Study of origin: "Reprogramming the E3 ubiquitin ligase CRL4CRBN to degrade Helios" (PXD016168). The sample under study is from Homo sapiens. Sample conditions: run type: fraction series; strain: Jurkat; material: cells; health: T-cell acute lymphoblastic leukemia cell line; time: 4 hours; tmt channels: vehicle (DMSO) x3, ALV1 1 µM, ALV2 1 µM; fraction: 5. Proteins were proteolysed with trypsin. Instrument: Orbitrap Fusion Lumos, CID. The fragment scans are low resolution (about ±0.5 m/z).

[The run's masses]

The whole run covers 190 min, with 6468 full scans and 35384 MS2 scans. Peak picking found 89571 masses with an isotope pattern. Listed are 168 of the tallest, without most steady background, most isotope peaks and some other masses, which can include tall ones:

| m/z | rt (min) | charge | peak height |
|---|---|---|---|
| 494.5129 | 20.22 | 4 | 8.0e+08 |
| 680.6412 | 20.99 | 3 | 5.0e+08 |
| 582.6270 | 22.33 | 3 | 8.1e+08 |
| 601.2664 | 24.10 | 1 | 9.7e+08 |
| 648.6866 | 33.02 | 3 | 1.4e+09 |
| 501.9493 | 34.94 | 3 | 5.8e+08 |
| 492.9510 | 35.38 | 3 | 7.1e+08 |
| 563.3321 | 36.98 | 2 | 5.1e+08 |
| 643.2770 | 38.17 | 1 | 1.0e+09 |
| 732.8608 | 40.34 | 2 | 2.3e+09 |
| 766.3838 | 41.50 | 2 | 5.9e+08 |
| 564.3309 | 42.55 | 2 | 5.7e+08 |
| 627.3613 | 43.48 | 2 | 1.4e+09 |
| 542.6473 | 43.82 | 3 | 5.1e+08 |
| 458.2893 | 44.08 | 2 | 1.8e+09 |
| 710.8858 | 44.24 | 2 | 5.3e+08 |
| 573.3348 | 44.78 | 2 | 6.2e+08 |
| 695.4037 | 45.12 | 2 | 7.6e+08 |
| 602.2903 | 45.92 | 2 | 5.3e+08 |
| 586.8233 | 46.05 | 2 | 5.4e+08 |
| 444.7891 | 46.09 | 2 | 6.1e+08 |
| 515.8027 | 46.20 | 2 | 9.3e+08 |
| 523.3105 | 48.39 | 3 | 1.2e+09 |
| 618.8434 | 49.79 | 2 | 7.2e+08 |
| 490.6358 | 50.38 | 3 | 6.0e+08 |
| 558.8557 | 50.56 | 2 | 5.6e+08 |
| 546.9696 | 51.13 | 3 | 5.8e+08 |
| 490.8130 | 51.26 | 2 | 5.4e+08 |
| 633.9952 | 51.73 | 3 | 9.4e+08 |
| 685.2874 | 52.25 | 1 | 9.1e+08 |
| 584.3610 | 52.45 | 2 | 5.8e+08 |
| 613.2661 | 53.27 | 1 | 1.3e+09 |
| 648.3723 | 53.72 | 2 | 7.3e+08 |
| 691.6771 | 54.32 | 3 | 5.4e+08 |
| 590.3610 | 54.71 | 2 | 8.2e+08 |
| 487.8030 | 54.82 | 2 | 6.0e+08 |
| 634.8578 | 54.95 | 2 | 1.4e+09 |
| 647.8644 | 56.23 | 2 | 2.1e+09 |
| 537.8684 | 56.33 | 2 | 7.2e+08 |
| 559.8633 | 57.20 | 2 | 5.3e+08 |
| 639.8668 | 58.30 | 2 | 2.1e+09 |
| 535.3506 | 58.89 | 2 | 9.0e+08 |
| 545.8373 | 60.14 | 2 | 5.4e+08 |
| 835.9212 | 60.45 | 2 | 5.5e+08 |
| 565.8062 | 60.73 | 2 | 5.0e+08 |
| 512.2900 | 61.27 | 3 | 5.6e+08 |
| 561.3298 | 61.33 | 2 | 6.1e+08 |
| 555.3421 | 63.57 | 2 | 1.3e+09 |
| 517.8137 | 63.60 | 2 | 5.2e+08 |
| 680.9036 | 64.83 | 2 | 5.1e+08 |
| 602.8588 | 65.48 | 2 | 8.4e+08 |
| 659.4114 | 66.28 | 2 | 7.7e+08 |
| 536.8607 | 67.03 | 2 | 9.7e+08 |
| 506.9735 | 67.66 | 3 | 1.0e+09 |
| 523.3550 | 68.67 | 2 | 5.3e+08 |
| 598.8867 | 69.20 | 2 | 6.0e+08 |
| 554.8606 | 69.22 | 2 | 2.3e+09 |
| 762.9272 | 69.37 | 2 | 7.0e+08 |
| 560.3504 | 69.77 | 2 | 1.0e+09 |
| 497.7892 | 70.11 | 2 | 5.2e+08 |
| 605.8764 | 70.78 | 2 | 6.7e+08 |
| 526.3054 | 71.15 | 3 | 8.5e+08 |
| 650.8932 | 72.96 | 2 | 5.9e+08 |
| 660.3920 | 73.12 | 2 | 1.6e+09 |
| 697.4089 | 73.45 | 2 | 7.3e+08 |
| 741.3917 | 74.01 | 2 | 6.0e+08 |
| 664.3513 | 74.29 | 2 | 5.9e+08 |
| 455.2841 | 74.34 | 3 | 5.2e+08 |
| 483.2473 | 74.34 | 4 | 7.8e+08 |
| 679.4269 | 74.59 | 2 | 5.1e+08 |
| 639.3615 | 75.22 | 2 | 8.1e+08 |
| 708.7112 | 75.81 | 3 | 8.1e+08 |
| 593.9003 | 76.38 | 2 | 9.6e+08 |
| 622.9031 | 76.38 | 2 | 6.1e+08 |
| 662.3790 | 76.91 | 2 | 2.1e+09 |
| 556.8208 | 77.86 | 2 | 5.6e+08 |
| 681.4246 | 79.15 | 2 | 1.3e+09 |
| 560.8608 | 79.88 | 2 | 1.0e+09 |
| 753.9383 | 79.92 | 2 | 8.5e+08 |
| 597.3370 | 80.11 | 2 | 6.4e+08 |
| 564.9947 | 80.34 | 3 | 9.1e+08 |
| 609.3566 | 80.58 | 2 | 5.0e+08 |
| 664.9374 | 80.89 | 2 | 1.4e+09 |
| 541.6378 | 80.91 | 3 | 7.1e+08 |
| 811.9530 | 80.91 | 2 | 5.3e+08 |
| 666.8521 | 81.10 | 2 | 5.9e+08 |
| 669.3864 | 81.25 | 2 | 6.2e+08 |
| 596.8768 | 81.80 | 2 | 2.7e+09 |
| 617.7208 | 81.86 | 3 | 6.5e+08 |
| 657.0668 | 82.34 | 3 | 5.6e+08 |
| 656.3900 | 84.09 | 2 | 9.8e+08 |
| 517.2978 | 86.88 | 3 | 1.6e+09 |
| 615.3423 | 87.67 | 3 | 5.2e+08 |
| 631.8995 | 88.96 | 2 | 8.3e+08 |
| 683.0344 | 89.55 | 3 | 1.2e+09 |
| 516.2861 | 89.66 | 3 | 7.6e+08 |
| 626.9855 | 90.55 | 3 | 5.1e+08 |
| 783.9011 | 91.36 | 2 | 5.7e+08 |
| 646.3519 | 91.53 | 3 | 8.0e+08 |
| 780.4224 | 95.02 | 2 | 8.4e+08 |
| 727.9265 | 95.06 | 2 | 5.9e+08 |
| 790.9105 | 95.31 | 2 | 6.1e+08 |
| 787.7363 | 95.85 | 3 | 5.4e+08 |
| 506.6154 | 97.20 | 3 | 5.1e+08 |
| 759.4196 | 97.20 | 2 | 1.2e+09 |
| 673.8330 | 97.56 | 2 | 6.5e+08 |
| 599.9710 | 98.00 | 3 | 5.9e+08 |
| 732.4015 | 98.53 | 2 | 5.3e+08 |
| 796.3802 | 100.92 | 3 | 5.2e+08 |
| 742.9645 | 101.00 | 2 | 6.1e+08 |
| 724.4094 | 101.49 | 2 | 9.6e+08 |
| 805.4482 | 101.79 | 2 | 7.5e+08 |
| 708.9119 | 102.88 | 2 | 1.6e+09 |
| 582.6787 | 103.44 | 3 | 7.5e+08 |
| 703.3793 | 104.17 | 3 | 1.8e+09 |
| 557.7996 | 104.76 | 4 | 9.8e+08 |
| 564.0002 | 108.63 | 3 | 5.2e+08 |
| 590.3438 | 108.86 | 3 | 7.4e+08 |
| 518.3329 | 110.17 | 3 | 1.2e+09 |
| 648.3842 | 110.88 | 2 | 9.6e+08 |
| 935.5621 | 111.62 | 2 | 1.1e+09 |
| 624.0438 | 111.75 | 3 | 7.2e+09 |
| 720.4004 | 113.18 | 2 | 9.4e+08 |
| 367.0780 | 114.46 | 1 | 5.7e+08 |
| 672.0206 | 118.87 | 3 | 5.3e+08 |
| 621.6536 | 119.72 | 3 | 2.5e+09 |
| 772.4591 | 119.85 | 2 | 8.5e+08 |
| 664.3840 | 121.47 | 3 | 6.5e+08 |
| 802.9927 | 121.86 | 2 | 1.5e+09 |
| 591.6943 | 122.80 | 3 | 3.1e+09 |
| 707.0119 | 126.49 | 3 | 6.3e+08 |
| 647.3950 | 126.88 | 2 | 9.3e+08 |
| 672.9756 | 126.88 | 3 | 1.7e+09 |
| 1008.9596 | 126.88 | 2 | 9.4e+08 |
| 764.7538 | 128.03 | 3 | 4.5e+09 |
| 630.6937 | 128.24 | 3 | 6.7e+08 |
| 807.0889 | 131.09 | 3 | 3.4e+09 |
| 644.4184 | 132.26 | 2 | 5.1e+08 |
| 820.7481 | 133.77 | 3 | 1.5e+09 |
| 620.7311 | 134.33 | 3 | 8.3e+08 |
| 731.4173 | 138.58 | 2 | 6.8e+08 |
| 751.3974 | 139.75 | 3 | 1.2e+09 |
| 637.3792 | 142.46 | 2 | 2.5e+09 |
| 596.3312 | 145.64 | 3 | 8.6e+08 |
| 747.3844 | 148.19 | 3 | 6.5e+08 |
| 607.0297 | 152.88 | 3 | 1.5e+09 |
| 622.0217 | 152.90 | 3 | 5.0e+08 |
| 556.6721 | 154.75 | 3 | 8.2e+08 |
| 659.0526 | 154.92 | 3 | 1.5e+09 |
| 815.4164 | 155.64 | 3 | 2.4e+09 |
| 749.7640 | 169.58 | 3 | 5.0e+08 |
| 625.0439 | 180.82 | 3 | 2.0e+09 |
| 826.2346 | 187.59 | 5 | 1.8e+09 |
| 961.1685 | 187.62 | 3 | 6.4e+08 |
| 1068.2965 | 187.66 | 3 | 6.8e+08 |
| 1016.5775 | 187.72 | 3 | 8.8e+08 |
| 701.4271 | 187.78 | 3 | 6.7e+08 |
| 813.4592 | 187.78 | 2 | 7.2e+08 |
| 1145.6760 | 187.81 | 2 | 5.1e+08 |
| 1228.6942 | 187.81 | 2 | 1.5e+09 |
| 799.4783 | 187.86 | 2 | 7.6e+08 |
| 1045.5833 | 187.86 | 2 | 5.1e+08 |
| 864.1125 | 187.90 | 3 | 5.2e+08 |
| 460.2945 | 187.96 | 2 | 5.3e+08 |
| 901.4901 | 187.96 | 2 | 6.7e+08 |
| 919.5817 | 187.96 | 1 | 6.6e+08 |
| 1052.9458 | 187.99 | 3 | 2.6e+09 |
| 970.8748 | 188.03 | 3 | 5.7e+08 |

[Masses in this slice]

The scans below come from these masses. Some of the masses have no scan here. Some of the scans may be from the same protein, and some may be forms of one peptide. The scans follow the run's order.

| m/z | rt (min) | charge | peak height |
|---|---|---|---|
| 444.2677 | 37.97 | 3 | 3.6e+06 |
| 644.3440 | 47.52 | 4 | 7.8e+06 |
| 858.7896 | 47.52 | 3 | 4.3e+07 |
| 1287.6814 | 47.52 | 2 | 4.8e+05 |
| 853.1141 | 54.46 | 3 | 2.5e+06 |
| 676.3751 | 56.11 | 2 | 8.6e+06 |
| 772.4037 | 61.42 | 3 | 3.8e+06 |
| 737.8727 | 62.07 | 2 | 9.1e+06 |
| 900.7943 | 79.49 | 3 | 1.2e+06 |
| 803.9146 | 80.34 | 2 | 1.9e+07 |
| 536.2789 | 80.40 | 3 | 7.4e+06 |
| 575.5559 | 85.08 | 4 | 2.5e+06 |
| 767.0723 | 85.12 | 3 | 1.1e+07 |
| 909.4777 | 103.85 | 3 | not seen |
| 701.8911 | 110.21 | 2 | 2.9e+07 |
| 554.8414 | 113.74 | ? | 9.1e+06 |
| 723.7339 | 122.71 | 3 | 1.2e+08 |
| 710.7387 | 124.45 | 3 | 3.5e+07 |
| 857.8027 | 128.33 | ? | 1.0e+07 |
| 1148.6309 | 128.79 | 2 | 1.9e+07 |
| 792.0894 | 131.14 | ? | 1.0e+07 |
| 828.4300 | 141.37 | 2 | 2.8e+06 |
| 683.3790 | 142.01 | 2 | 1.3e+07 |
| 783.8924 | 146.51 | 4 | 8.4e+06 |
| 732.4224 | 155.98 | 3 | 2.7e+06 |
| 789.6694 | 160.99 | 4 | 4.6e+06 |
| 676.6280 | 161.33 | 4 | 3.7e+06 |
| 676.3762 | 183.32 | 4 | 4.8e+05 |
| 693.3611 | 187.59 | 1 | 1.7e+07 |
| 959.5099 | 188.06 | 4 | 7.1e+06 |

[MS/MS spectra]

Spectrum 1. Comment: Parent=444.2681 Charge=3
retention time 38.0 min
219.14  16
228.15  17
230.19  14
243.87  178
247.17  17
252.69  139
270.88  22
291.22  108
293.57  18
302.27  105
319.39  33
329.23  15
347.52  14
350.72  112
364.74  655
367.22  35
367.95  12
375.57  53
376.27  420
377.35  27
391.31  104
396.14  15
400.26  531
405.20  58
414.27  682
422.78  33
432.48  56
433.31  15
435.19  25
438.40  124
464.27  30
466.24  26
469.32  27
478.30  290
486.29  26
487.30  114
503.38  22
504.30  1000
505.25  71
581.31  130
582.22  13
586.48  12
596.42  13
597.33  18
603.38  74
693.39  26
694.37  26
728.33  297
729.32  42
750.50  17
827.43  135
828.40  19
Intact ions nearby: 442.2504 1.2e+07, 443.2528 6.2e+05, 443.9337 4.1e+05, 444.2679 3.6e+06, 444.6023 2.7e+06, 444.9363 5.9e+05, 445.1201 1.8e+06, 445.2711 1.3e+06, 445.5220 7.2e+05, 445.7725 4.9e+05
What each peak is:
- 376.27: y1+ +K(+229.16)
- 504.30: y2+ +Q
- 252.69: y2++
- 603.38: y3+ +V
- 302.27: y3++
- 750.50: y4+ +F
- 367.22: b1+ +(+229.16)-H
- 466.24: b2+ +V
- 581.31: b3+ +D
- 291.22: b3++
- 728.33: b4+ +F
- 364.74: b4++
- 827.43: b5+ +V
- 414.27: b5++
- 478.30: b6++ +Q
- 486.29: y2-H2O+
- 487.30: y2-NH3+
- 405.20: b5-H2O++
- 469.32: b6-H2O++
- 377.35: y1+ 13C
- 505.25: y2+ 13C
- 582.22: b3+ 13C
- 729.32: b4+ 13C
- 828.40: b5+ 13C
Plausible peptides: {"(+229.16)-HVDFVQK(+229.16)": "very strong, 99%"}
Protein: Maternal embryonic leucine zipper kinase (MELK, Q14680)

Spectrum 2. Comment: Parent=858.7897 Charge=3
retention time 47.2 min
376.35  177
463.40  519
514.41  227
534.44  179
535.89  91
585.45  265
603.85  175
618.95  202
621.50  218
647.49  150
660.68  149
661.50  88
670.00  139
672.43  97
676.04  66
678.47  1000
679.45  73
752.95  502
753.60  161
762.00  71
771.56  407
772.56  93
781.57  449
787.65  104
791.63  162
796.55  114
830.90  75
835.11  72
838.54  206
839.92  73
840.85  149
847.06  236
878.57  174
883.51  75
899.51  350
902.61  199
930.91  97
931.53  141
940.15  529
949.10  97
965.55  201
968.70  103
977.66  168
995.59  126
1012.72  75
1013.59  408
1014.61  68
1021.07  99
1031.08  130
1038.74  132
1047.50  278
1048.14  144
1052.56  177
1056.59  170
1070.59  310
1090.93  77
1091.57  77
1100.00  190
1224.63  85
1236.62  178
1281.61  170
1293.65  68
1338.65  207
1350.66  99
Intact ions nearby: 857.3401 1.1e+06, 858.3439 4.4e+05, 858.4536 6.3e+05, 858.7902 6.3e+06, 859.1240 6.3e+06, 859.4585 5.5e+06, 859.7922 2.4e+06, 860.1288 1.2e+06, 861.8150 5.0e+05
What each peak is:
- 376.35: y1+ +K(+229.16)
- 463.40: y2+ +S
- 534.44: y3+ +A
- 621.50: y4+ +S
- 678.47: y5+ +G
- 791.63: y6+ +I
- 878.57: y7+ +S
- 965.55: y8+ +S
- 1052.56: y9+ +S
- 1236.62: y11+ +PS
- 618.95: y11++
- 1293.65: y12+ +G
- 647.49: y12++
- 1350.66: y13+ +G
- 676.04: y13++
- 752.95: y15++ +PG
- 781.57: y16++ +G
- 838.54: y17++ +N
- 902.61: y18++ +Q
- 1031.08: y21++ +ASV
- 514.41: b3+ +(+229.16)-NAV
- 585.45: b4+ +A
- 672.43: b5+ +S
- 771.56: b6+ +V
- 899.51: b7+ +Q
- 1013.59: b8+ +N
- 1070.59: b9+ +G
- 1224.63: b11+ +PG
- 1281.61: b12+ +G
- 1338.65: b13+ +G
- 670.00: b13++
- 762.00: b15++ +PS
- 949.10: b19++
- 977.66: b20++ +G
- 1021.07: b21++ +S
- 1056.59: b22++ +A
- 1100.00: b23++ +S
- 796.55: b16-H2O++
- 839.92: b17-H2O++
- 883.51: b18-H2O++
- 940.15: b19-H2O++
- 968.70: b20-H2O++
- 995.59: y20++ or b8-H2O+
- 679.45: y5+ 13C
- 772.56: b6+ 13C
- 1014.61: b8+ 13C
Plausible peptides: {"(+229.16)-NAVASVQNGPGGGPSSSSIGSASK(+229.16)": "very strong, 99%"}
Protein: THO complex subunit 2 (THOC2, Q8NI27)

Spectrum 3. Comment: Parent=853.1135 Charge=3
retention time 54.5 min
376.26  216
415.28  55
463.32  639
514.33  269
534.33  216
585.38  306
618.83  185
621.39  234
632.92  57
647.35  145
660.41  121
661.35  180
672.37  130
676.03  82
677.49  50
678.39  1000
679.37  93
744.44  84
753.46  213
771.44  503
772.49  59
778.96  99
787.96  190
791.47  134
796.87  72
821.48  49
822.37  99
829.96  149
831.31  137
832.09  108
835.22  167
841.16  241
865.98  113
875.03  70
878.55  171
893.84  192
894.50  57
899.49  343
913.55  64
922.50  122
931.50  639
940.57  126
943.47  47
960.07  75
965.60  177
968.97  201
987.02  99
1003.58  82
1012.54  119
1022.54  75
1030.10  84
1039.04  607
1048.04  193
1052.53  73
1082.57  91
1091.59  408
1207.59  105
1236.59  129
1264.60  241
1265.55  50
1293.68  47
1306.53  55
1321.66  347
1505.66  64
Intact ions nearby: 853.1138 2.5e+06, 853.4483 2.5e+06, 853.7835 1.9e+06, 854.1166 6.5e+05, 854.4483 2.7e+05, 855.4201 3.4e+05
What each peak is:
- 376.26: y1+ +K(+229.16)
- 463.32: y2+ +S
- 534.33: y3+ +A
- 621.39: y4+ +S
- 678.39: y5+ +G
- 791.47: y6+ +I
- 878.55: y7+ +S
- 965.60: y8+ +S
- 1052.53: y9+ +S
- 1236.59: y11+ +PS
- 618.83: y11++
- 1293.68: y12+ +G
- 647.35: y12++
- 676.03: y13++ +G
- 829.96: y17++
- 893.84: y18++ +Q
- 943.47: y19++ +V
- 987.02: y20++ +S
- 1022.54: y21++ +A
- 415.28: b2+ +(+229.16)-NA
- 514.33: b3+ +V
- 585.38: b4+ +A
- 672.37: b5+ +S
- 771.44: b6+ +V
- 899.49: b7+ +Q
- 1207.59: b11+
- 1264.60: b12+ +G
- 632.92: b12++
- 1321.66: b13+ +G
- 1505.66: b15+ +PS
- 796.87: b16++ +S
- 940.57: b19++ +SSI
- 968.97: b20++ +G
- 1012.54: b21++ +S
- 1048.04: b22++ +A
- 1091.59: b23++ +S
- 660.41: y5-H2O+
- 787.96: b16-H2O++
- 875.03: b18-H2O++
- 931.50: b19-H2O++
- 960.07: b20-H2O++
- 1003.58: b21-H2O++
- 1039.04: b22-H2O++
- 1082.57: b23-H2O++
- 661.35: b13++ or y5-NH3+
- 753.46: b6-H2O+ or b15++
- 679.37: y5+ 13C
- 1265.55: b12+ 13C
Plausible peptides: {"(+229.16)-NAVASVQN(-17.03)GPGGGPSSSSIGSASK(+229.16)": "weak, 45%"}
Protein: THO complex subunit 2 (THOC2, Q8NI27), if the peptide is right

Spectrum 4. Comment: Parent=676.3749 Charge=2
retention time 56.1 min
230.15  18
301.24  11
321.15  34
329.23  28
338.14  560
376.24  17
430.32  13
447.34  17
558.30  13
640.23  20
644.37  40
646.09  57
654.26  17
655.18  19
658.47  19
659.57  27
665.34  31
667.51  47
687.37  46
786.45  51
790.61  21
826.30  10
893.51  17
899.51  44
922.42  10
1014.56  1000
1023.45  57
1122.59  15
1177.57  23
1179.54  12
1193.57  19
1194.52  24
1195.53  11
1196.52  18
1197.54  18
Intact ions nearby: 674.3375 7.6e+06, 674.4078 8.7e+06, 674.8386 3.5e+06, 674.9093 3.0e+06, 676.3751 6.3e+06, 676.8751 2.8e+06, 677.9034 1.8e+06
What each peak is:
- 338.14: y2+ +YR
- 665.34: y5+ +VID
- 1023.45: y8+ +TQE
- 329.23: b1+ +(+229.16)-V
- 430.32: b2+ +T
- 558.30: b3+ +Q
- 687.37: b4+ +E
- 786.45: b5+ +V
- 899.51: b6+ +I
- 1014.56: b7+ +D
- 1177.57: b8+ +Y
- 321.15: y2-NH3+
- 301.24: a1+
- 667.51: p-H2O++
Plausible peptides: {"(+229.16)-VTQEVIDYR": "very strong, 99%"}
Protein: Terminal nucleotidyltransferase 4A (TENT4A, Q5XG87)

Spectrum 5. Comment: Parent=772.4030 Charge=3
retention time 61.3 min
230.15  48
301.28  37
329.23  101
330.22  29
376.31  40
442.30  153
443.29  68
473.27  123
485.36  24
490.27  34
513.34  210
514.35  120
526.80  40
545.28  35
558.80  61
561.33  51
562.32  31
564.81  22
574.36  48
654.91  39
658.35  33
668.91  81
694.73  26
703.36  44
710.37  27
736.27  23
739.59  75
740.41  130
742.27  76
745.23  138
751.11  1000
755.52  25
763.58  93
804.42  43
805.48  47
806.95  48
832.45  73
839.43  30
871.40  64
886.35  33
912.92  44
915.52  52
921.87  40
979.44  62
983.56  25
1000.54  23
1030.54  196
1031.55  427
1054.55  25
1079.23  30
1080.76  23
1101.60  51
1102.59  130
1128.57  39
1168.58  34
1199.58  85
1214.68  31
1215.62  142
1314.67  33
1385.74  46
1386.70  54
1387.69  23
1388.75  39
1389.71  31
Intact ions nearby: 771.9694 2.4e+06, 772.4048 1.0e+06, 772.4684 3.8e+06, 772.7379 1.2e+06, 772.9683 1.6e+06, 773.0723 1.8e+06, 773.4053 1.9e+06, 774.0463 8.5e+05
What each peak is:
- 376.31: y1+ +K(+229.16)
- 473.27: y2+ +P
- 574.36: y3+ +T
- 703.36: y4+ +E
- 832.45: y5+ +E
- 979.44: y6+ +M(+15.99)
- 490.27: y6++
- 558.80: y7++ +H
- 545.28: b3+ +(+229.16)-SVE
- 1000.54: b7+
- 1128.57: b8+ +Q
- 564.81: b8++
- 1199.58: b9+ +A
- 668.91: b10++ +H
- 742.27: b11++ +M(+15.99)
- 806.95: b12++ +E
- 871.40: b13++ +E
- 921.87: b14++ +T
- 983.56: b7-NH3+
Plausible peptides: {"(+229.16)-SVELDLNQAHM(+15.99)EETPK(+229.16)": "very strong, 99%"}
Protein: Maternal embryonic leucine zipper kinase (MELK, Q14680)

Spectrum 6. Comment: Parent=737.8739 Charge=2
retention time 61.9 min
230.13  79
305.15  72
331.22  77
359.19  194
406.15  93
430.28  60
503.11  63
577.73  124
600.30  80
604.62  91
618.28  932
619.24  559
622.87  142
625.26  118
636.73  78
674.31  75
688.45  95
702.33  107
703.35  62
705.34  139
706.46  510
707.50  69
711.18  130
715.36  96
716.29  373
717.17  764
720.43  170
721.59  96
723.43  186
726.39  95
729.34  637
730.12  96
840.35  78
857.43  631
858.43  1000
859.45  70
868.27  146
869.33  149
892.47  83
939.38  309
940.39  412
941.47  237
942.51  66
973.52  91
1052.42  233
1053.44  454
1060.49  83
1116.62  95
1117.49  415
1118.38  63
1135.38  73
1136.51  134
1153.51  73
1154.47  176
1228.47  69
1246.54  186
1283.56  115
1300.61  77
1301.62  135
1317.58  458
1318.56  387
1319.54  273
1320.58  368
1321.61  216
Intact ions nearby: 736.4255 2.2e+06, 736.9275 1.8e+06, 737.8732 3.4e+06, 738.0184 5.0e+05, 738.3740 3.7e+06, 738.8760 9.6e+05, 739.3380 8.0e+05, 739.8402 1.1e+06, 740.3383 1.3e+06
What each peak is:
- 857.43: y7+
- 1116.62: y10+ +GSD
- 359.19: b1+ +(+229.16)-E
- 503.11: b3+ +GS
- 618.28: b4+ +D
- 705.34: b5+ +S
- 868.27: b6+ +Y
- 939.38: b7+ +A
- 1052.42: b8+ +I
- 1153.51: b9+ +T
- 1300.61: b10+ +F
- 305.15: y2-NH3+
- 406.15: y3-NH3+
- 600.30: b4-H2O+
- 1135.38: b9-H2O+
- 331.22: a1+
Plausible peptides: {"(+229.16)-EGSDSYAITFR": "very strong, 99%"}
Protein: 1-phosphatidylinositol 4,5-bisphosphate phosphodiesterase gamma-2 (PLCG2, P16885)

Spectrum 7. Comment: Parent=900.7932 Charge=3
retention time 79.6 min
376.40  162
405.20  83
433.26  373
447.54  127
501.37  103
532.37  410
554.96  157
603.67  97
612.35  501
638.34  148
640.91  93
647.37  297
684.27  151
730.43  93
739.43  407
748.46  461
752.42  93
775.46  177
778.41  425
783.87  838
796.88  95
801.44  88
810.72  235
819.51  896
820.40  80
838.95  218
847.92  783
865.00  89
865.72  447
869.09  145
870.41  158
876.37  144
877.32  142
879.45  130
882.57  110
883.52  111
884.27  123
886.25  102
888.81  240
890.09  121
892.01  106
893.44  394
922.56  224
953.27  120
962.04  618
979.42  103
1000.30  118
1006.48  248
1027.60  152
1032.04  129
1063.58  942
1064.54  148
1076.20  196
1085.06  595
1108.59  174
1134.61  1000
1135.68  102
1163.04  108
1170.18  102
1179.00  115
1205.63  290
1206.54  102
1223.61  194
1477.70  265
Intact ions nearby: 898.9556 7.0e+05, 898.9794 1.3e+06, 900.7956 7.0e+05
What each peak is:
- 376.40: y1+ +K(+229.16)
- 433.26: y2+ +G
- 532.37: y3+ +V
- 647.37: y4+ +D
- 778.41: y5+ +M
- 893.44: y6+ +D
- 1006.48: y7+ +L
- 1063.58: y8+ +G
- 1134.61: y9+ +A
- 1205.63: y10+ +A
- 1477.70: y13+ +GSQ
- 739.43: y13++
- 796.88: y14++ +N(+0.98)
- 890.09: y16++ +GE
- 1032.04: y19++ +NGL
- 501.37: b3+ +(+229.16)-TAV
- 638.34: b4+ +H
- 752.42: b5+ +N
- 405.20: b6++ +G
- 922.56: b7+ +L
- 979.42: b8+ +G
- 1108.59: b9+ +E
- 554.96: b9++
- 1223.61: b10+ +N(+0.98)
- 612.35: b10++
- 640.91: b11++ +G
- 684.27: b12++ +S
- 748.46: b13++ +Q
- 783.87: b14++ +A
- 819.51: b15++ +A
- 847.92: b16++ +G
- 962.04: b18++ +LD
- 1027.60: b19++ +M
- 1085.06: b20++ +D
- 1163.04: b22++ +VG
- 876.37: y6-NH3+
- 730.43: y13-H2O++
- 838.95: b16-H2O++
- 1076.20: b20-H2O++
- 1064.54: y8+ 13C
- 1135.68: y9+ 13C
Plausible peptides: {"(+229.16)-TAVHNGLGEN(+0.98)GSQAAGLDMDVGK(+229.16)": "very strong, 98%"}
Protein: NAD kinase (NADK, O95544)

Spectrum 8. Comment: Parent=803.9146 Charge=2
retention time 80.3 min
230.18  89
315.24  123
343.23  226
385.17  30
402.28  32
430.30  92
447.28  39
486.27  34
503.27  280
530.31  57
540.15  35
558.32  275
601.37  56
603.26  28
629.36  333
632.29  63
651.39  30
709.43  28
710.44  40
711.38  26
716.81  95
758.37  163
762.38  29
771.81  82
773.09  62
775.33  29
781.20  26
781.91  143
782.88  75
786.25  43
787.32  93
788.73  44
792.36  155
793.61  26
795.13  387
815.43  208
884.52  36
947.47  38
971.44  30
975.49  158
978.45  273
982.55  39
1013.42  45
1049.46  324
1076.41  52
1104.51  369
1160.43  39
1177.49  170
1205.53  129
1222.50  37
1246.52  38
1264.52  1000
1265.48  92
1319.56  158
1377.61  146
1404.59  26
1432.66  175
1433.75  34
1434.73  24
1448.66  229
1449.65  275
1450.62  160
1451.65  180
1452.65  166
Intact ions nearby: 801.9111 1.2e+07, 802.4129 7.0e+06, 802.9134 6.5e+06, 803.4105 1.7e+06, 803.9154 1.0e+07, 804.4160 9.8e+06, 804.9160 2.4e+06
What each peak is:
- 503.27: y4+
- 632.29: y5+ +E
- 792.36: y6+ +C(+57.02)
- 978.45: y7+ +W
- 1049.46: y8+ +A
- 1177.49: y9+ +Q
- 1264.52: y10+ +S
- 343.23: b1+ +(+229.16)-I
- 430.30: b2+ +S
- 558.32: b3+ +Q
- 629.36: b4+ +A
- 815.43: b5+ +W
- 975.49: b6+ +C(+57.02)
- 1104.51: b7+ +E
- 1205.53: b8+ +T
- 1319.56: b9+ +N
- 1432.66: b10+ +L
- 385.17: y3-NH3+
- 486.27: y4-NH3+
- 775.33: y6-NH3+
- 1160.43: y9-NH3+
- 1246.52: y10-H2O+
- 315.24: a1+
- 530.31: a3+
- 601.37: a4+
- 947.47: a6+
- 1404.59: a10+
- 795.13: p-H2O++
- 1265.48: y10+ 13C
- 1433.75: b10+ 13C
Plausible peptides: {"(+229.16)-ISQAWC(+57.02)ETNLR": "very strong, 99%"}
Protein: Ras-responsive element-binding protein 1 (RREB1, Q92766)

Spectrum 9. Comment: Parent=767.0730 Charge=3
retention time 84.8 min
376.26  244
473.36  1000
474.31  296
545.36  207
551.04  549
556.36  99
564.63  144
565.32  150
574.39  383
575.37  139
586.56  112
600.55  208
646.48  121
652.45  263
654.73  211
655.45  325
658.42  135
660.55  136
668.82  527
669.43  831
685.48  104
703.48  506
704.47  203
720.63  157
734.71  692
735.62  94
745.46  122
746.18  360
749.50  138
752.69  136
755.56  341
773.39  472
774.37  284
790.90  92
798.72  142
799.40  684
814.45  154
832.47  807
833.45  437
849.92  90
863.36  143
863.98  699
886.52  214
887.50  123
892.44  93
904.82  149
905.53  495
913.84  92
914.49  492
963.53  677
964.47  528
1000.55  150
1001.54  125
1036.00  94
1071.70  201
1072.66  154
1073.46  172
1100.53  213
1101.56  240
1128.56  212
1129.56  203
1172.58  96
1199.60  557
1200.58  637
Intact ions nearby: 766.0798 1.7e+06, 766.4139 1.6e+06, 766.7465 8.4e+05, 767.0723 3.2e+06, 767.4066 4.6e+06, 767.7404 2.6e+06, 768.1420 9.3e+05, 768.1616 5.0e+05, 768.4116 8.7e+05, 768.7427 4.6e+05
Compared with scan 5, this peptide measures about 15.99 Da lighter. Recurring here: that scan's b8+, b9+, b10++, y1+, y2+, y3+, y4+ and y5+. Moved by the same mass, divided by the ion's charge: that scan's b11++ to 734.71, b12++ to 799.40, b13++ to 863.36, y6+ to 963.53, y7++ to 551.04.
What each peak is:
- 376.26: y1+ +K(+229.16)
- 473.36: y2+ +P
- 574.39: y3+ +T
- 703.48: y4+ +E
- 832.47: y5+ +E
- 963.53: y6+ +M
- 1100.53: y7+ +H
- 551.04: y7++
- 586.56: y8++ +A
- 545.36: b3+ +(+229.16)-SVE
- 658.42: b4+ +L
- 773.39: b5+ +D
- 886.52: b6+ +L
- 1000.55: b7+ +N
- 1128.56: b8+ +Q
- 1199.60: b9+ +A
- 600.55: b9++
- 668.82: b10++ +H
- 734.71: b11++ +M
- 799.40: b12++ +E
- 863.36: b13++ +E
- 814.45: y5-H2O+
- 745.46: a5+
- 474.31: y2+ 13C
- 575.37: y3+ 13C
- 704.47: y4+ 13C
- 774.37: b5+ 13C
- 833.45: y5+ 13C
- 887.50: b6+ 13C
- 964.47: y6+ 13C
Plausible peptides: {"(+229.16)-SVELDLNQAHMEETPK(+229.16)": "very strong, 99%"}
Protein: Maternal embryonic leucine zipper kinase (MELK, Q14680)

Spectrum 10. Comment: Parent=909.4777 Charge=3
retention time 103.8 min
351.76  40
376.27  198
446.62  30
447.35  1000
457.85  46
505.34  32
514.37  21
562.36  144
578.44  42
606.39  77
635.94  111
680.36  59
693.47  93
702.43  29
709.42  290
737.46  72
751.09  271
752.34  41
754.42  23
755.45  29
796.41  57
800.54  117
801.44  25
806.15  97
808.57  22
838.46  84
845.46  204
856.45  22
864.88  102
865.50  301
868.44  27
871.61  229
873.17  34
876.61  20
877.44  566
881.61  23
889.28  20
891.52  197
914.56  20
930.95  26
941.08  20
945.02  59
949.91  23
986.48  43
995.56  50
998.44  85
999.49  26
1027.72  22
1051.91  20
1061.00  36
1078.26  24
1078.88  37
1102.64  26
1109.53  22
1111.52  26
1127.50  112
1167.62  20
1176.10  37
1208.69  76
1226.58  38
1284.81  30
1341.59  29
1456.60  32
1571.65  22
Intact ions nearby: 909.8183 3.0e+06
What each peak is:
- 376.27: y1+ +K(+229.16)
- 505.34: y2+ +E
- 606.39: y3+ +T
- 737.46: y4+ +M
- 838.46: y5+ +T
- 998.44: y6+ +C(+57.02)
- 1127.50: y7+ +E
- 1226.58: y8+ +V
- 1341.59: y9+ +D
- 1456.60: y10+ +D
- 1571.65: y11+ +D
- 702.43: b2+ +(+229.16)-K(+229.16)D
- 351.76: b2++
- 914.56: b4+ +VI
- 457.85: b4++
- 1027.72: b5+ +L
- 514.37: b5++
- 578.44: b6++ +Q
- 635.94: b7++ +D
- 693.47: b8++ +D
- 751.09: b9++ +D
- 800.54: b10++ +V
- 864.88: b11++ +E
- 945.02: b12++ +C(+57.02)
- 995.56: b13++ +T
- 1061.00: b14++ +M
- 1111.52: b15++ +T
- 1176.10: b16++ +E
- 1109.53: y7-H2O+
- 986.48: b13-H2O++
- 1102.64: b15-H2O++
- 999.49: y6+ 13C
Plausible peptides: {"(+229.16)-K(+229.16)DVILQDDDVEC(+57.02)TMTEK(+229.16)": "very strong, 99%"}
Protein: Protein kinase C eta type (PRKCH, P24723)

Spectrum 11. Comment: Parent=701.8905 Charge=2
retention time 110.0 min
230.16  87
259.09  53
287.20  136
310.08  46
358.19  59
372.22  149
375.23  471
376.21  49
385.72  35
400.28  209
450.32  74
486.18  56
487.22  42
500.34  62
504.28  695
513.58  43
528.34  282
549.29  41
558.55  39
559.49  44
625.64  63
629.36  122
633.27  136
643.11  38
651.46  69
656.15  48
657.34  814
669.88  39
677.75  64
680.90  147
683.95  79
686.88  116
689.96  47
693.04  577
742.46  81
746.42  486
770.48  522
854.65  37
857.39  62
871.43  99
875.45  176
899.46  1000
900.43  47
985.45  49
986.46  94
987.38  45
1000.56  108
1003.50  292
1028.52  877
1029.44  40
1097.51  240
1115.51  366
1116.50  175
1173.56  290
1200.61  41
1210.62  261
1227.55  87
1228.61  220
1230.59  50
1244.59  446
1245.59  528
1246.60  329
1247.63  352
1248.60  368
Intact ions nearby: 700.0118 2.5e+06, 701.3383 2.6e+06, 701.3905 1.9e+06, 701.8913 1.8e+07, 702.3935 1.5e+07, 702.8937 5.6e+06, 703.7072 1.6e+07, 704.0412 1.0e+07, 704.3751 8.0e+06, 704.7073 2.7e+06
What each peak is:
- 375.23: y3+ +SLR
- 504.28: y4+ +E
- 633.27: y5+ +E
- 746.42: y6+ +I
- 875.45: y7+ +E
- 1003.50: y8+ +Q
- 287.20: b1+ +(+229.16)-G
- 400.28: b2+ +L
- 528.34: b3+ +Q
- 657.34: b4+ +E
- 770.48: b5+ +I
- 899.46: b6+ +E
- 1028.52: b7+ +E
- 1115.51: b8+ +S
- 1228.61: b9+ +L
- 358.19: y3-NH3+
- 486.18: y4-H2O+
- 857.39: y7-H2O+
- 985.45: y8-H2O+
- 986.46: y8-NH3+
- 1097.51: b8-H2O+
- 1210.62: b9-H2O+
- 259.09: a1+
- 372.22: a2+
- 500.34: a3+
- 629.36: a4+
- 742.46: a5+
- 1000.56: a7+
- 1200.61: a9+
- 693.04: p-H2O++
- 376.21: y3+ 13C
- 900.43: b6+ 13C
- 987.38: y8-NH3+ 13C
- 1029.44: b7+ 13C
Plausible peptides: {"(+229.16)-GLQEIEESLR": "very strong, 99%"}
Protein: MIT domain-containing protein 1 (MITD1, Q8WV92)

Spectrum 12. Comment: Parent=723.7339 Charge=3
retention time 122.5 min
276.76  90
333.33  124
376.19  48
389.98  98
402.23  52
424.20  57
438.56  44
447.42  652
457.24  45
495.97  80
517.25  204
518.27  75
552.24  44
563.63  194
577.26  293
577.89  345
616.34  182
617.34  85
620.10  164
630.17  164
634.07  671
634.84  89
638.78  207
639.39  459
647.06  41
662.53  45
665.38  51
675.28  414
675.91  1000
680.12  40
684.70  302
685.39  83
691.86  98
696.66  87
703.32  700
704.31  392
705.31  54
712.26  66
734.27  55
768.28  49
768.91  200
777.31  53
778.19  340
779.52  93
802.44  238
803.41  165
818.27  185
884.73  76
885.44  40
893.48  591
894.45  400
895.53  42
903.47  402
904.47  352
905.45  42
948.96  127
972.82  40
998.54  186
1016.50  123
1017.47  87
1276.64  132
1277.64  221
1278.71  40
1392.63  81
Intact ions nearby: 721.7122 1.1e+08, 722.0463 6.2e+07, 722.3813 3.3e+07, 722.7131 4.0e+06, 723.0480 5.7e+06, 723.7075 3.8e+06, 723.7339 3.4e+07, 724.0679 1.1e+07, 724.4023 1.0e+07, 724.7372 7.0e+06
What each peak is:
- 402.23: y3+ +QVR
- 517.25: y4+ +D
- 616.34: y5+ +V
- 703.32: y6+ +S
- 802.44: y7+ +V
- 903.47: y8+ +T
- 1016.50: y9+ +L
- 1276.64: y11+ +PY
- 638.78: y11++
- 696.66: y12++ +D
- 424.20: b2+ +(+229.16)-GH
- 552.24: b3+ +Q
- 276.76: b3++
- 665.38: b4+ +L
- 333.33: b4++
- 389.98: b5++ +L
- 893.48: b6+ +D
- 447.42: b6++
- 495.97: b7++ +P
- 577.26: b8++ +Y
- 634.07: b9++ +L
- 684.70: b10++ +T
- 777.31: b12++ +VS
- 884.73: b14++ +VD
- 948.96: b15++ +Q
- 685.39: y6-H2O+
- 885.44: y8-H2O+
- 675.28: b10-H2O++
- 768.91: b12-NH3++ or b12-H2O++
- 998.54: b16++ or y9-H2O+
- 518.27: y4+ 13C
- 617.34: y5+ 13C
- 704.31: y6+ 13C
- 894.45: b6+ 13C
- 1017.47: y9+ 13C
Plausible peptides: {"(+229.16)-GHQLLDPYLTVSVDQVR": "very strong, 99%"}
Protein: Protein kinase C eta type (PRKCH, P24723)

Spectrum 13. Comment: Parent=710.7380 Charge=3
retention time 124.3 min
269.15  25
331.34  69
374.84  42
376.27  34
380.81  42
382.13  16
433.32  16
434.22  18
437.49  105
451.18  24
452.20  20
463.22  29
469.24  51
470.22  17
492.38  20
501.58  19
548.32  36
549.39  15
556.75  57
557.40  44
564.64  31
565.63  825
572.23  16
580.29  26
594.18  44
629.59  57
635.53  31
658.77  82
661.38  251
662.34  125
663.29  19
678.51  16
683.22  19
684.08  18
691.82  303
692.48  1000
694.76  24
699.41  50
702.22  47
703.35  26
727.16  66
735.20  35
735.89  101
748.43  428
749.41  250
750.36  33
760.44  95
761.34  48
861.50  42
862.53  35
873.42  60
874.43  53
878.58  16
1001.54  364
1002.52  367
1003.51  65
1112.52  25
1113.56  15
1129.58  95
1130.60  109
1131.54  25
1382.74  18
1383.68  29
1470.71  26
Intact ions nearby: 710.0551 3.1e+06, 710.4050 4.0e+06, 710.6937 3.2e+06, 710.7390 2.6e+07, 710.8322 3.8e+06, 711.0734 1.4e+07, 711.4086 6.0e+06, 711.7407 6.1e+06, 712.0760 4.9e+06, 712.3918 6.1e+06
What each peak is:
- 376.27: y1+ +K(+229.16)
- 463.22: y2+ +S
- 661.38: y4+ +PT
- 748.43: y5+ +S
- 374.84: y5++
- 861.50: y6+ +I
- 1129.58: y9+ +PGN
- 565.63: y9++
- 629.59: y10++ +Q
- 760.44: b6+
- 873.42: b7+ +L
- 437.49: b7++
- 1001.54: b8+ +Q
- 635.53: b11++ +PGN
- 1382.74: b12+ +I
- 691.82: b12++
- 735.89: b13++ +S
- 662.34: y4+ 13C
- 749.41: y5+ 13C
- 761.34: b6+ 13C
Plausible peptides: {"(+229.16)-TLAGMGLQPGNISPTSK(+229.16)": "very strong, 99%"}
Protein: Protein kinase C eta type (PRKCH, P24723)

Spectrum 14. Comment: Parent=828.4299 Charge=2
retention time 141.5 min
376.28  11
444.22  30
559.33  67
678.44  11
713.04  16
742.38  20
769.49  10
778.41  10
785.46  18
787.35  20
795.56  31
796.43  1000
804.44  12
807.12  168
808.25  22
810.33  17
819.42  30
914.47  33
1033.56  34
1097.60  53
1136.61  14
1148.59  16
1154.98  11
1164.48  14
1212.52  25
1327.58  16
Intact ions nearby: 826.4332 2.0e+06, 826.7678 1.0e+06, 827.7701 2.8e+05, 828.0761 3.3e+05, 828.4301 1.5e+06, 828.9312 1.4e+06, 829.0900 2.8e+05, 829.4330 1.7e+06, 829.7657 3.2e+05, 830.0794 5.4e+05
What each peak is:
- 742.38: y6+
- 1097.60: y9+ +LLE
- 1212.52: y10+ +D
- 444.22: b2+ +(+229.16)-VD
- 559.33: b3+ +D
- 785.46: b5+ +LL
- 914.47: b6+ +E
- 819.42: p-H2O++
Plausible peptides: {"(+229.16)-VDDLLESYM(+15.99)GIR": "strong, 90%"}
Protein: PDZ domain-containing protein GIPC1 (GIPC1, O14908) (or a close relative)

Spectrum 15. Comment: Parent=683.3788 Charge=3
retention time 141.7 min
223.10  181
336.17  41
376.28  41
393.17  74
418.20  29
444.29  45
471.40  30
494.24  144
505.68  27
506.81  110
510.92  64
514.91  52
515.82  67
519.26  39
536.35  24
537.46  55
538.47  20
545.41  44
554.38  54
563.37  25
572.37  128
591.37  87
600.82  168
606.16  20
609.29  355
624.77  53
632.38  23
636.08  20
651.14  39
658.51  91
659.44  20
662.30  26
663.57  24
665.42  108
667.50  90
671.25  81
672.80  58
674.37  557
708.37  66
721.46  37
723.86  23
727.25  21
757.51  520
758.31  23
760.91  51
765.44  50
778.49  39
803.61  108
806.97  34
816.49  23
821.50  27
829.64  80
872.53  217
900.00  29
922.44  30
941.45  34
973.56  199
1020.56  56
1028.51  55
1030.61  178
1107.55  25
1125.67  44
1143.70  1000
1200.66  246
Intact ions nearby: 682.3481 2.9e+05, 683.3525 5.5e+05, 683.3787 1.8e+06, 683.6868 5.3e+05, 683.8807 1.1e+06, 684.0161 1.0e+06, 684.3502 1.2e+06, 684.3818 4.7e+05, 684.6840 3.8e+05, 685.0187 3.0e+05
What each peak is: nothing assigned
Plausible peptides: none found

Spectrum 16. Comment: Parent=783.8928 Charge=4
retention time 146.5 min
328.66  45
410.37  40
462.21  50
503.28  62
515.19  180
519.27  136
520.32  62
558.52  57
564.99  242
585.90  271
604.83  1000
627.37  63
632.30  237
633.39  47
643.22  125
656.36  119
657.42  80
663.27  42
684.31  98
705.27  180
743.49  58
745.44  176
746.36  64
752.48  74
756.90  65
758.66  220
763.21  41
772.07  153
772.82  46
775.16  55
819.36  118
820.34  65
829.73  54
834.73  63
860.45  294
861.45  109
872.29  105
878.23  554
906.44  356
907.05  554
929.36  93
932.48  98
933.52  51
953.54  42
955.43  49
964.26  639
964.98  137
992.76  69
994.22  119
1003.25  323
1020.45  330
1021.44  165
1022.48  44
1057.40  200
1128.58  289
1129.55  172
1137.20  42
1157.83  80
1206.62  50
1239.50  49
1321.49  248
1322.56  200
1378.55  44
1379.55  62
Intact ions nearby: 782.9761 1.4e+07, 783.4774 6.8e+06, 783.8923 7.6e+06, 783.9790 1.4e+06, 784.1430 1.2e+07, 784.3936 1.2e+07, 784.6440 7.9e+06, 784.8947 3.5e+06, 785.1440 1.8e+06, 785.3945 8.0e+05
What each peak is:
- 462.21: y3+ +WTR
- 519.27: y4+ +G
- 656.36: y5+ +H
- 328.66: y5++
- 819.36: y6+ +Y
- 410.37: y6++
- 932.48: y7+ +I
- 1128.58: y9+ +PV
- 564.99: y9++
- 743.49: y10++ +K(+229.16)
- 772.07: y11++ +G
- 515.19: y11+++
- 829.73: y12++ +D
- 878.23: y13++ +P
- 585.90: y13+++
- 906.44: y14++ +G
- 604.83: y14+++
- 964.26: y15++ +D
- 643.22: y15+++
- 1057.40: y16++ +W
- 705.27: y16+++
- 1137.20: y17++ +C(+57.02)
- 758.66: y17+++
- 503.28: b2+ +(+229.16)-C(+57.02)I
- 632.30: b3+ +E
- 745.44: b4+ +L
- 860.45: b5+ +D
- 1020.45: b6+ +C(+57.02)
- 1206.62: b7+ +W
- 1321.49: b8+ +D
- 1378.55: b9+ +G
- 1003.25: b13++
- 1157.83: b16++ +PVI
- 872.29: b18+++ +YH
- 520.32: y4+ 13C
- 633.39: b3+ 13C
- 746.36: b4+ 13C
- 820.34: y6+ 13C
- 861.45: b5+ 13C
- 933.52: y7+ 13C
- 1021.44: b6+ 13C
- 1129.55: y9+ 13C
- 1322.56: b8+ 13C
Plausible peptides: {"(+229.16)-C(+57.02)IELDC(+57.02)WDGPDGK(+229.16)PVIYHGWTR": "very strong, 99%"}
Protein: 1-phosphatidylinositol 4,5-bisphosphate phosphodiesterase gamma-2 (PLCG2, P16885)

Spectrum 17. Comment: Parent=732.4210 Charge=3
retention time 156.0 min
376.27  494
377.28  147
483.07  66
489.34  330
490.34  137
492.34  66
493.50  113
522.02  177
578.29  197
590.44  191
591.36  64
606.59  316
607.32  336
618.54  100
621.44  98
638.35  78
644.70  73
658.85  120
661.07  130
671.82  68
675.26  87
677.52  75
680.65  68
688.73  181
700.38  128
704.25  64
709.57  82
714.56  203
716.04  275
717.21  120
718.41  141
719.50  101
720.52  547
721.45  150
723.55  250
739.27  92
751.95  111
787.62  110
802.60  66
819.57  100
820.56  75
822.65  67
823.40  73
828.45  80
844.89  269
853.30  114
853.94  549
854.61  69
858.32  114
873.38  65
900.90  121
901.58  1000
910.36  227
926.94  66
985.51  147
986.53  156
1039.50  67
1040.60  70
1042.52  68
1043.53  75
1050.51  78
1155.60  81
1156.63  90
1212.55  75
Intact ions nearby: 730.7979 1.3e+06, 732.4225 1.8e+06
What each peak is: nothing assigned
Plausible peptides: none found

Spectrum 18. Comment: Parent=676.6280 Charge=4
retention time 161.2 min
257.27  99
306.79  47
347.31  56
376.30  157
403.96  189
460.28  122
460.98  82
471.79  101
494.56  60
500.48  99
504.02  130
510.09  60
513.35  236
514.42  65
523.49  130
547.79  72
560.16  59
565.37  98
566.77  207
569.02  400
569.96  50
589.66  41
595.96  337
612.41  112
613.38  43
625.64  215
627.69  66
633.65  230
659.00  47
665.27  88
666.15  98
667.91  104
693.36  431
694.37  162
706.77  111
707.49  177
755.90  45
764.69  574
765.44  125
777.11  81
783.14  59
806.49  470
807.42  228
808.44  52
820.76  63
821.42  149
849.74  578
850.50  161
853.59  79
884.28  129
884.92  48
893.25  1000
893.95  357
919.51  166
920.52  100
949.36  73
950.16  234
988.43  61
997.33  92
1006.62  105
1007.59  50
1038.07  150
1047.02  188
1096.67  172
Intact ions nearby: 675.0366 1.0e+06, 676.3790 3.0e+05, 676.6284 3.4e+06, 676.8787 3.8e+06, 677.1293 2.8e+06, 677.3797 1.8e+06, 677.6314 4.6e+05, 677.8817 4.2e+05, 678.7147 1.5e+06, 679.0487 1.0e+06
What each peak is:
- 376.30: y1+ +K(+229.16)
- 513.35: y2+ +H
- 257.27: y2++
- 612.41: y3+ +V
- 306.79: y3++
- 500.48: y7++
- 569.02: y8++ +H
- 625.64: y9++ +L
- 706.77: y10++ +Y
- 471.79: y10+++
- 764.69: y11++ +D
- 821.42: y12++ +L
- 849.74: y13++ +G
- 566.77: y13+++
- 893.25: y14++ +S
- 595.96: y14+++
- 633.65: y15+++ +L
- 565.37: b3+ +(+229.16)-YTA
- 693.36: b4+ +Q
- 806.49: b5+ +L
- 919.51: b6+ +L
- 1006.62: b7+ +S
- 1047.02: b17++
- 997.33: b16++ or y16-H2O++
- 514.42: y2+ 13C
- 613.38: y3+ 13C
- 694.37: b4+ 13C
- 807.42: b5+ 13C
- 920.52: b6+ 13C
- 1007.59: b7+ 13C
Plausible peptides: {"(+229.16)-YTAQLLSGLDYLHSNSVVHK(+229.16)": "very strong, 99%"}
Protein: eIF-2-alpha kinase GCN2 (EIF2AK4, Q9P2K8)

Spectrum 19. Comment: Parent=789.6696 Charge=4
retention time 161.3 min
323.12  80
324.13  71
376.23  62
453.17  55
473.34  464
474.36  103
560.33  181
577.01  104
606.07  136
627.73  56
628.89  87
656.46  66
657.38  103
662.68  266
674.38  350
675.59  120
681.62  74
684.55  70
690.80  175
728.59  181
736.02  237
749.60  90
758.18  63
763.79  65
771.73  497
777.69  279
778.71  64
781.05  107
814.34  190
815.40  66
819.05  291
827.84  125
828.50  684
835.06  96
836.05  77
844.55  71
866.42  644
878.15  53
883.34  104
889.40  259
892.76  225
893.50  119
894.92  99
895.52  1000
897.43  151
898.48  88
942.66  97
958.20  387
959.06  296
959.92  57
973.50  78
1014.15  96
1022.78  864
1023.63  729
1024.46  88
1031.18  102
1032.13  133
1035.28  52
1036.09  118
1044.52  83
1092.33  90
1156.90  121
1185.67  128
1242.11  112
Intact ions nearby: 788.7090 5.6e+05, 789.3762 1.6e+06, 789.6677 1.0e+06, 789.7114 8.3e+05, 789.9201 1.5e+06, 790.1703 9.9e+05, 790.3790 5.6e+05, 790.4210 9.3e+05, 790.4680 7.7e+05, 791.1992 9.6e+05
What each peak is:
- 376.23: y1+ +K(+229.16)
- 473.34: y2+ +P
- 560.33: y3+ +S
- 674.38: y4+ +N
- 844.55: y6+ +GI
- 973.50: y7+ +E
- 1032.13: y15++
- 878.15: b13++
- 942.66: b14++ +E
- 628.89: b14+++
- 690.80: b15+++ +W
- 1092.33: b16++ +L
- 728.59: b16+++
- 1156.90: b17++ +E
- 771.73: b17+++
- 1242.11: b19++ +GI
- 828.50: b19+++
- 866.42: b20+++ +N
- 895.52: b21+++ +S
- 656.46: y4-H2O+
- 657.38: y4-NH3+
- 474.36: y2+ 13C
Plausible peptides: {"(+229.16)-RPESSAHVQELYQEWLEGINSPK(+229.16)": "very strong, 99%"}
Protein: Nuclear prelamin A recognition factor (NARF, Q9UHQ1)

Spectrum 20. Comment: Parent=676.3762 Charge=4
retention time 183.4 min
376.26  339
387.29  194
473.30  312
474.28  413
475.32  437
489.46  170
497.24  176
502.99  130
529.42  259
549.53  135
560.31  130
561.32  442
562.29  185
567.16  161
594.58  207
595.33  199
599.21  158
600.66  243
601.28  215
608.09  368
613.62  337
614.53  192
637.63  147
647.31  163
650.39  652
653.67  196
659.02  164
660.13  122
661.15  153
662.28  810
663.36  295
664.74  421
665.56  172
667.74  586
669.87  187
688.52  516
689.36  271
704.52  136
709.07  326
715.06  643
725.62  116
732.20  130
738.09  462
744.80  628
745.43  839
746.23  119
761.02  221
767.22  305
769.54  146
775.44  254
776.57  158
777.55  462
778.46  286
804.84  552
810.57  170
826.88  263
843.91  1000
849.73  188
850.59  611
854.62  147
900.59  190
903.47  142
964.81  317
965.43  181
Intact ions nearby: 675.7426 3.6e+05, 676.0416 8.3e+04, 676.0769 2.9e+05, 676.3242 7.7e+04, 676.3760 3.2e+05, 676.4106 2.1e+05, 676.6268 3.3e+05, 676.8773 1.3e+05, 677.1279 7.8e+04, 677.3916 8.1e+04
What each peak is:
- 387.29: y3+ +IVR
- 474.28: y4+ +S
- 561.32: y5+ +S
- 662.28: y6+ +T
- 775.44: y7+ +L
- 903.47: y8+ +Q
- 502.99: y9++ +T
- 608.09: y11++ +PI
- 664.74: y12++ +L
- 489.46: b6++
- 688.52: b10++
- 744.80: b11++ +L
- 900.59: b14++ +PIT
- 964.81: b15++ +Q
- 562.29: y5+ 13C
- 663.36: y6+ 13C
- 776.57: y7+ 13C
Plausible peptides: {"(+229.16)-HHSVTWPATELPITQLTSSIVR": "very strong, 99%"}
Protein: FAD-dependent oxidoreductase domain-containing protein 2 (FOXRED2, Q8IWF2)

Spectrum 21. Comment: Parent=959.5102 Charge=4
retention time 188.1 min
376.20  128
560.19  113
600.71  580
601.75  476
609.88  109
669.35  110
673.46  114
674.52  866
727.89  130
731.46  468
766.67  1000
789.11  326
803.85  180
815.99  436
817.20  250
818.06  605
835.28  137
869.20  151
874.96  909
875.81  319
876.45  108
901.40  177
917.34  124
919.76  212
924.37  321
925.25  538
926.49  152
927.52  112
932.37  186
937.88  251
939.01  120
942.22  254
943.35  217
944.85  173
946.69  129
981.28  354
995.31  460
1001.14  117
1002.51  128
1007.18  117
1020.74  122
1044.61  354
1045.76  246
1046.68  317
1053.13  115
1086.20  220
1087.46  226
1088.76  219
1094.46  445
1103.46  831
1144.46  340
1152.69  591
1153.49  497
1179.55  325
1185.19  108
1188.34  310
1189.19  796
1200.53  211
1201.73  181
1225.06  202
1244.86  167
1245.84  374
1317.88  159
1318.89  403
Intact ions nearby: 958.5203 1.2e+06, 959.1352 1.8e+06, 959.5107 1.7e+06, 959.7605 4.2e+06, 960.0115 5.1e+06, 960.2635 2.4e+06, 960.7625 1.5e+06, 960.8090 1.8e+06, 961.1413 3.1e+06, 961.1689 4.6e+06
What each peak is:
- 789.11: y14++
- 874.96: y16++ +DG
- 924.37: y17++ +V
- 981.28: y18++ +I
- 1103.46: y20++ +DE
- 1152.69: y21++ +V
- 1188.34: y22++ +A
- 1244.86: y23++ +L
- 901.40: b6+
- 1087.46: b8+ +EG
- 1200.53: b9+ +L
- 1002.51: a7+
- 766.67: y6+ or b12++
- 1201.73: b9+ 13C
Plausible peptides: {"(+229.16)-ALLENMEGLFLAVDEIVDGGVILESDPQQVVHR": "strong, 90%"}
Protein: Coatomer subunit zeta-1 (COPZ1, P61923)

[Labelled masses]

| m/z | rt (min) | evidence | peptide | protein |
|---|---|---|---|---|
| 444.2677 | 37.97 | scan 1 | (+229.16)-HVDFVQK(+229.16) | MELK |
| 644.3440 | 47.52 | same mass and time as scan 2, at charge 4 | (+229.16)-NAVASVQNGPGGGPSSSSIGSASK(+229.16) | THOC2 |
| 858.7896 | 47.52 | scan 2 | (+229.16)-NAVASVQNGPGGGPSSSSIGSASK(+229.16) | THOC2 |
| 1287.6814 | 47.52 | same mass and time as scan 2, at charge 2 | (+229.16)-NAVASVQNGPGGGPSSSSIGSASK(+229.16) | THOC2 |
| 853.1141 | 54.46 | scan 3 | (+229.16)-NAVASVQN(-17.03)GPGGGPSSSSIGSASK(+229.16) (only a guess) | THOC2, if the peptide is right |
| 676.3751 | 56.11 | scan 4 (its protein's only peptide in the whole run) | (+229.16)-VTQEVIDYR | TENT4A (rests on one peptide) |
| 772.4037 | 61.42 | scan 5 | (+229.16)-SVELDLNQAHM(+15.99)EETPK(+229.16) | MELK |
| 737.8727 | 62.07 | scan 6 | (+229.16)-EGSDSYAITFR | PLCG2 |
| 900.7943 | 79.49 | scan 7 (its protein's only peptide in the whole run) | (+229.16)-TAVHNGLGEN(+0.98)GSQAAGLDMDVGK(+229.16) | NADK (rests on one peptide) |
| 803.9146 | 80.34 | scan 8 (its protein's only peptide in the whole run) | (+229.16)-ISQAWC(+57.02)ETNLR | RREB1 (rests on one peptide) |
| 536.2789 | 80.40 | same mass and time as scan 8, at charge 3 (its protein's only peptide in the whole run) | (+229.16)-ISQAWC(+57.02)ETNLR | RREB1 (rests on one peptide) |
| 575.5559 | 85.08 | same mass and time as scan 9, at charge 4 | (+229.16)-SVELDLNQAHMEETPK(+229.16) | MELK |
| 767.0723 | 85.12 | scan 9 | (+229.16)-SVELDLNQAHMEETPK(+229.16) | MELK |
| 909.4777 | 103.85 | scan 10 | (+229.16)-K(+229.16)DVILQDDDVEC(+57.02)TMTEK(+229.16) | PRKCH |
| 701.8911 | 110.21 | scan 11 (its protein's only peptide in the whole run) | (+229.16)-GLQEIEESLR | MITD1 (rests on one peptide) |
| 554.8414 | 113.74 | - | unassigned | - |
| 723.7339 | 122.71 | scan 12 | (+229.16)-GHQLLDPYLTVSVDQVR | PRKCH |
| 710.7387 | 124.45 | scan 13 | (+229.16)-TLAGMGLQPGNISPTSK(+229.16) | PRKCH |
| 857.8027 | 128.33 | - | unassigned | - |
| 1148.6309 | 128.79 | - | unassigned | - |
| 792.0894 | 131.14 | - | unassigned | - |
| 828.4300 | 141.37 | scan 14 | (+229.16)-VDDLLESYM(+15.99)GIR | GIPC1 (or a close relative) |
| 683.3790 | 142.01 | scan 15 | unassigned | - |
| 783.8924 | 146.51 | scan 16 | (+229.16)-C(+57.02)IELDC(+57.02)WDGPDGK(+229.16)PVIYHGWTR | PLCG2 |
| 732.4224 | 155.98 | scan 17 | unassigned | - |
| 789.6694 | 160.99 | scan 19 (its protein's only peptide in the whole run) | (+229.16)-RPESSAHVQELYQEWLEGINSPK(+229.16) | NARF (rests on one peptide) |
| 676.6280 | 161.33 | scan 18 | (+229.16)-YTAQLLSGLDYLHSNSVVHK(+229.16) | EIF2AK4 |
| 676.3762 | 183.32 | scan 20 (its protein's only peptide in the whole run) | (+229.16)-HHSVTWPATELPITQLTSSIVR | FOXRED2 (rests on one peptide) |
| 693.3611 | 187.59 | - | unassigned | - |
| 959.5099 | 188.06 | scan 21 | (+229.16)-ALLENMEGLFLAVDEIVDGGVILESDPQQVVHR | COPZ1 |

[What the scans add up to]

- Scans 1, 5 and 9: 2 peptides of Maternal embryonic leucine zipper kinase (MELK, Q14680). These scans cover residues 505-520 and 586-592 of its 651 residues.
- Scans 6 and 16: 2 peptides of 1-phosphatidylinositol 4,5-bisphosphate phosphodiesterase gamma-2 (PLCG2, P16885). These scans cover residues 355-376 and 675-685 of its 1265 residues.
- Scans 10, 12 and 13: 3 peptides of Protein kinase C eta type (PRKCH, P24723). These scans cover residues 37-53, 305-321 and 388-404 of its 683 residues.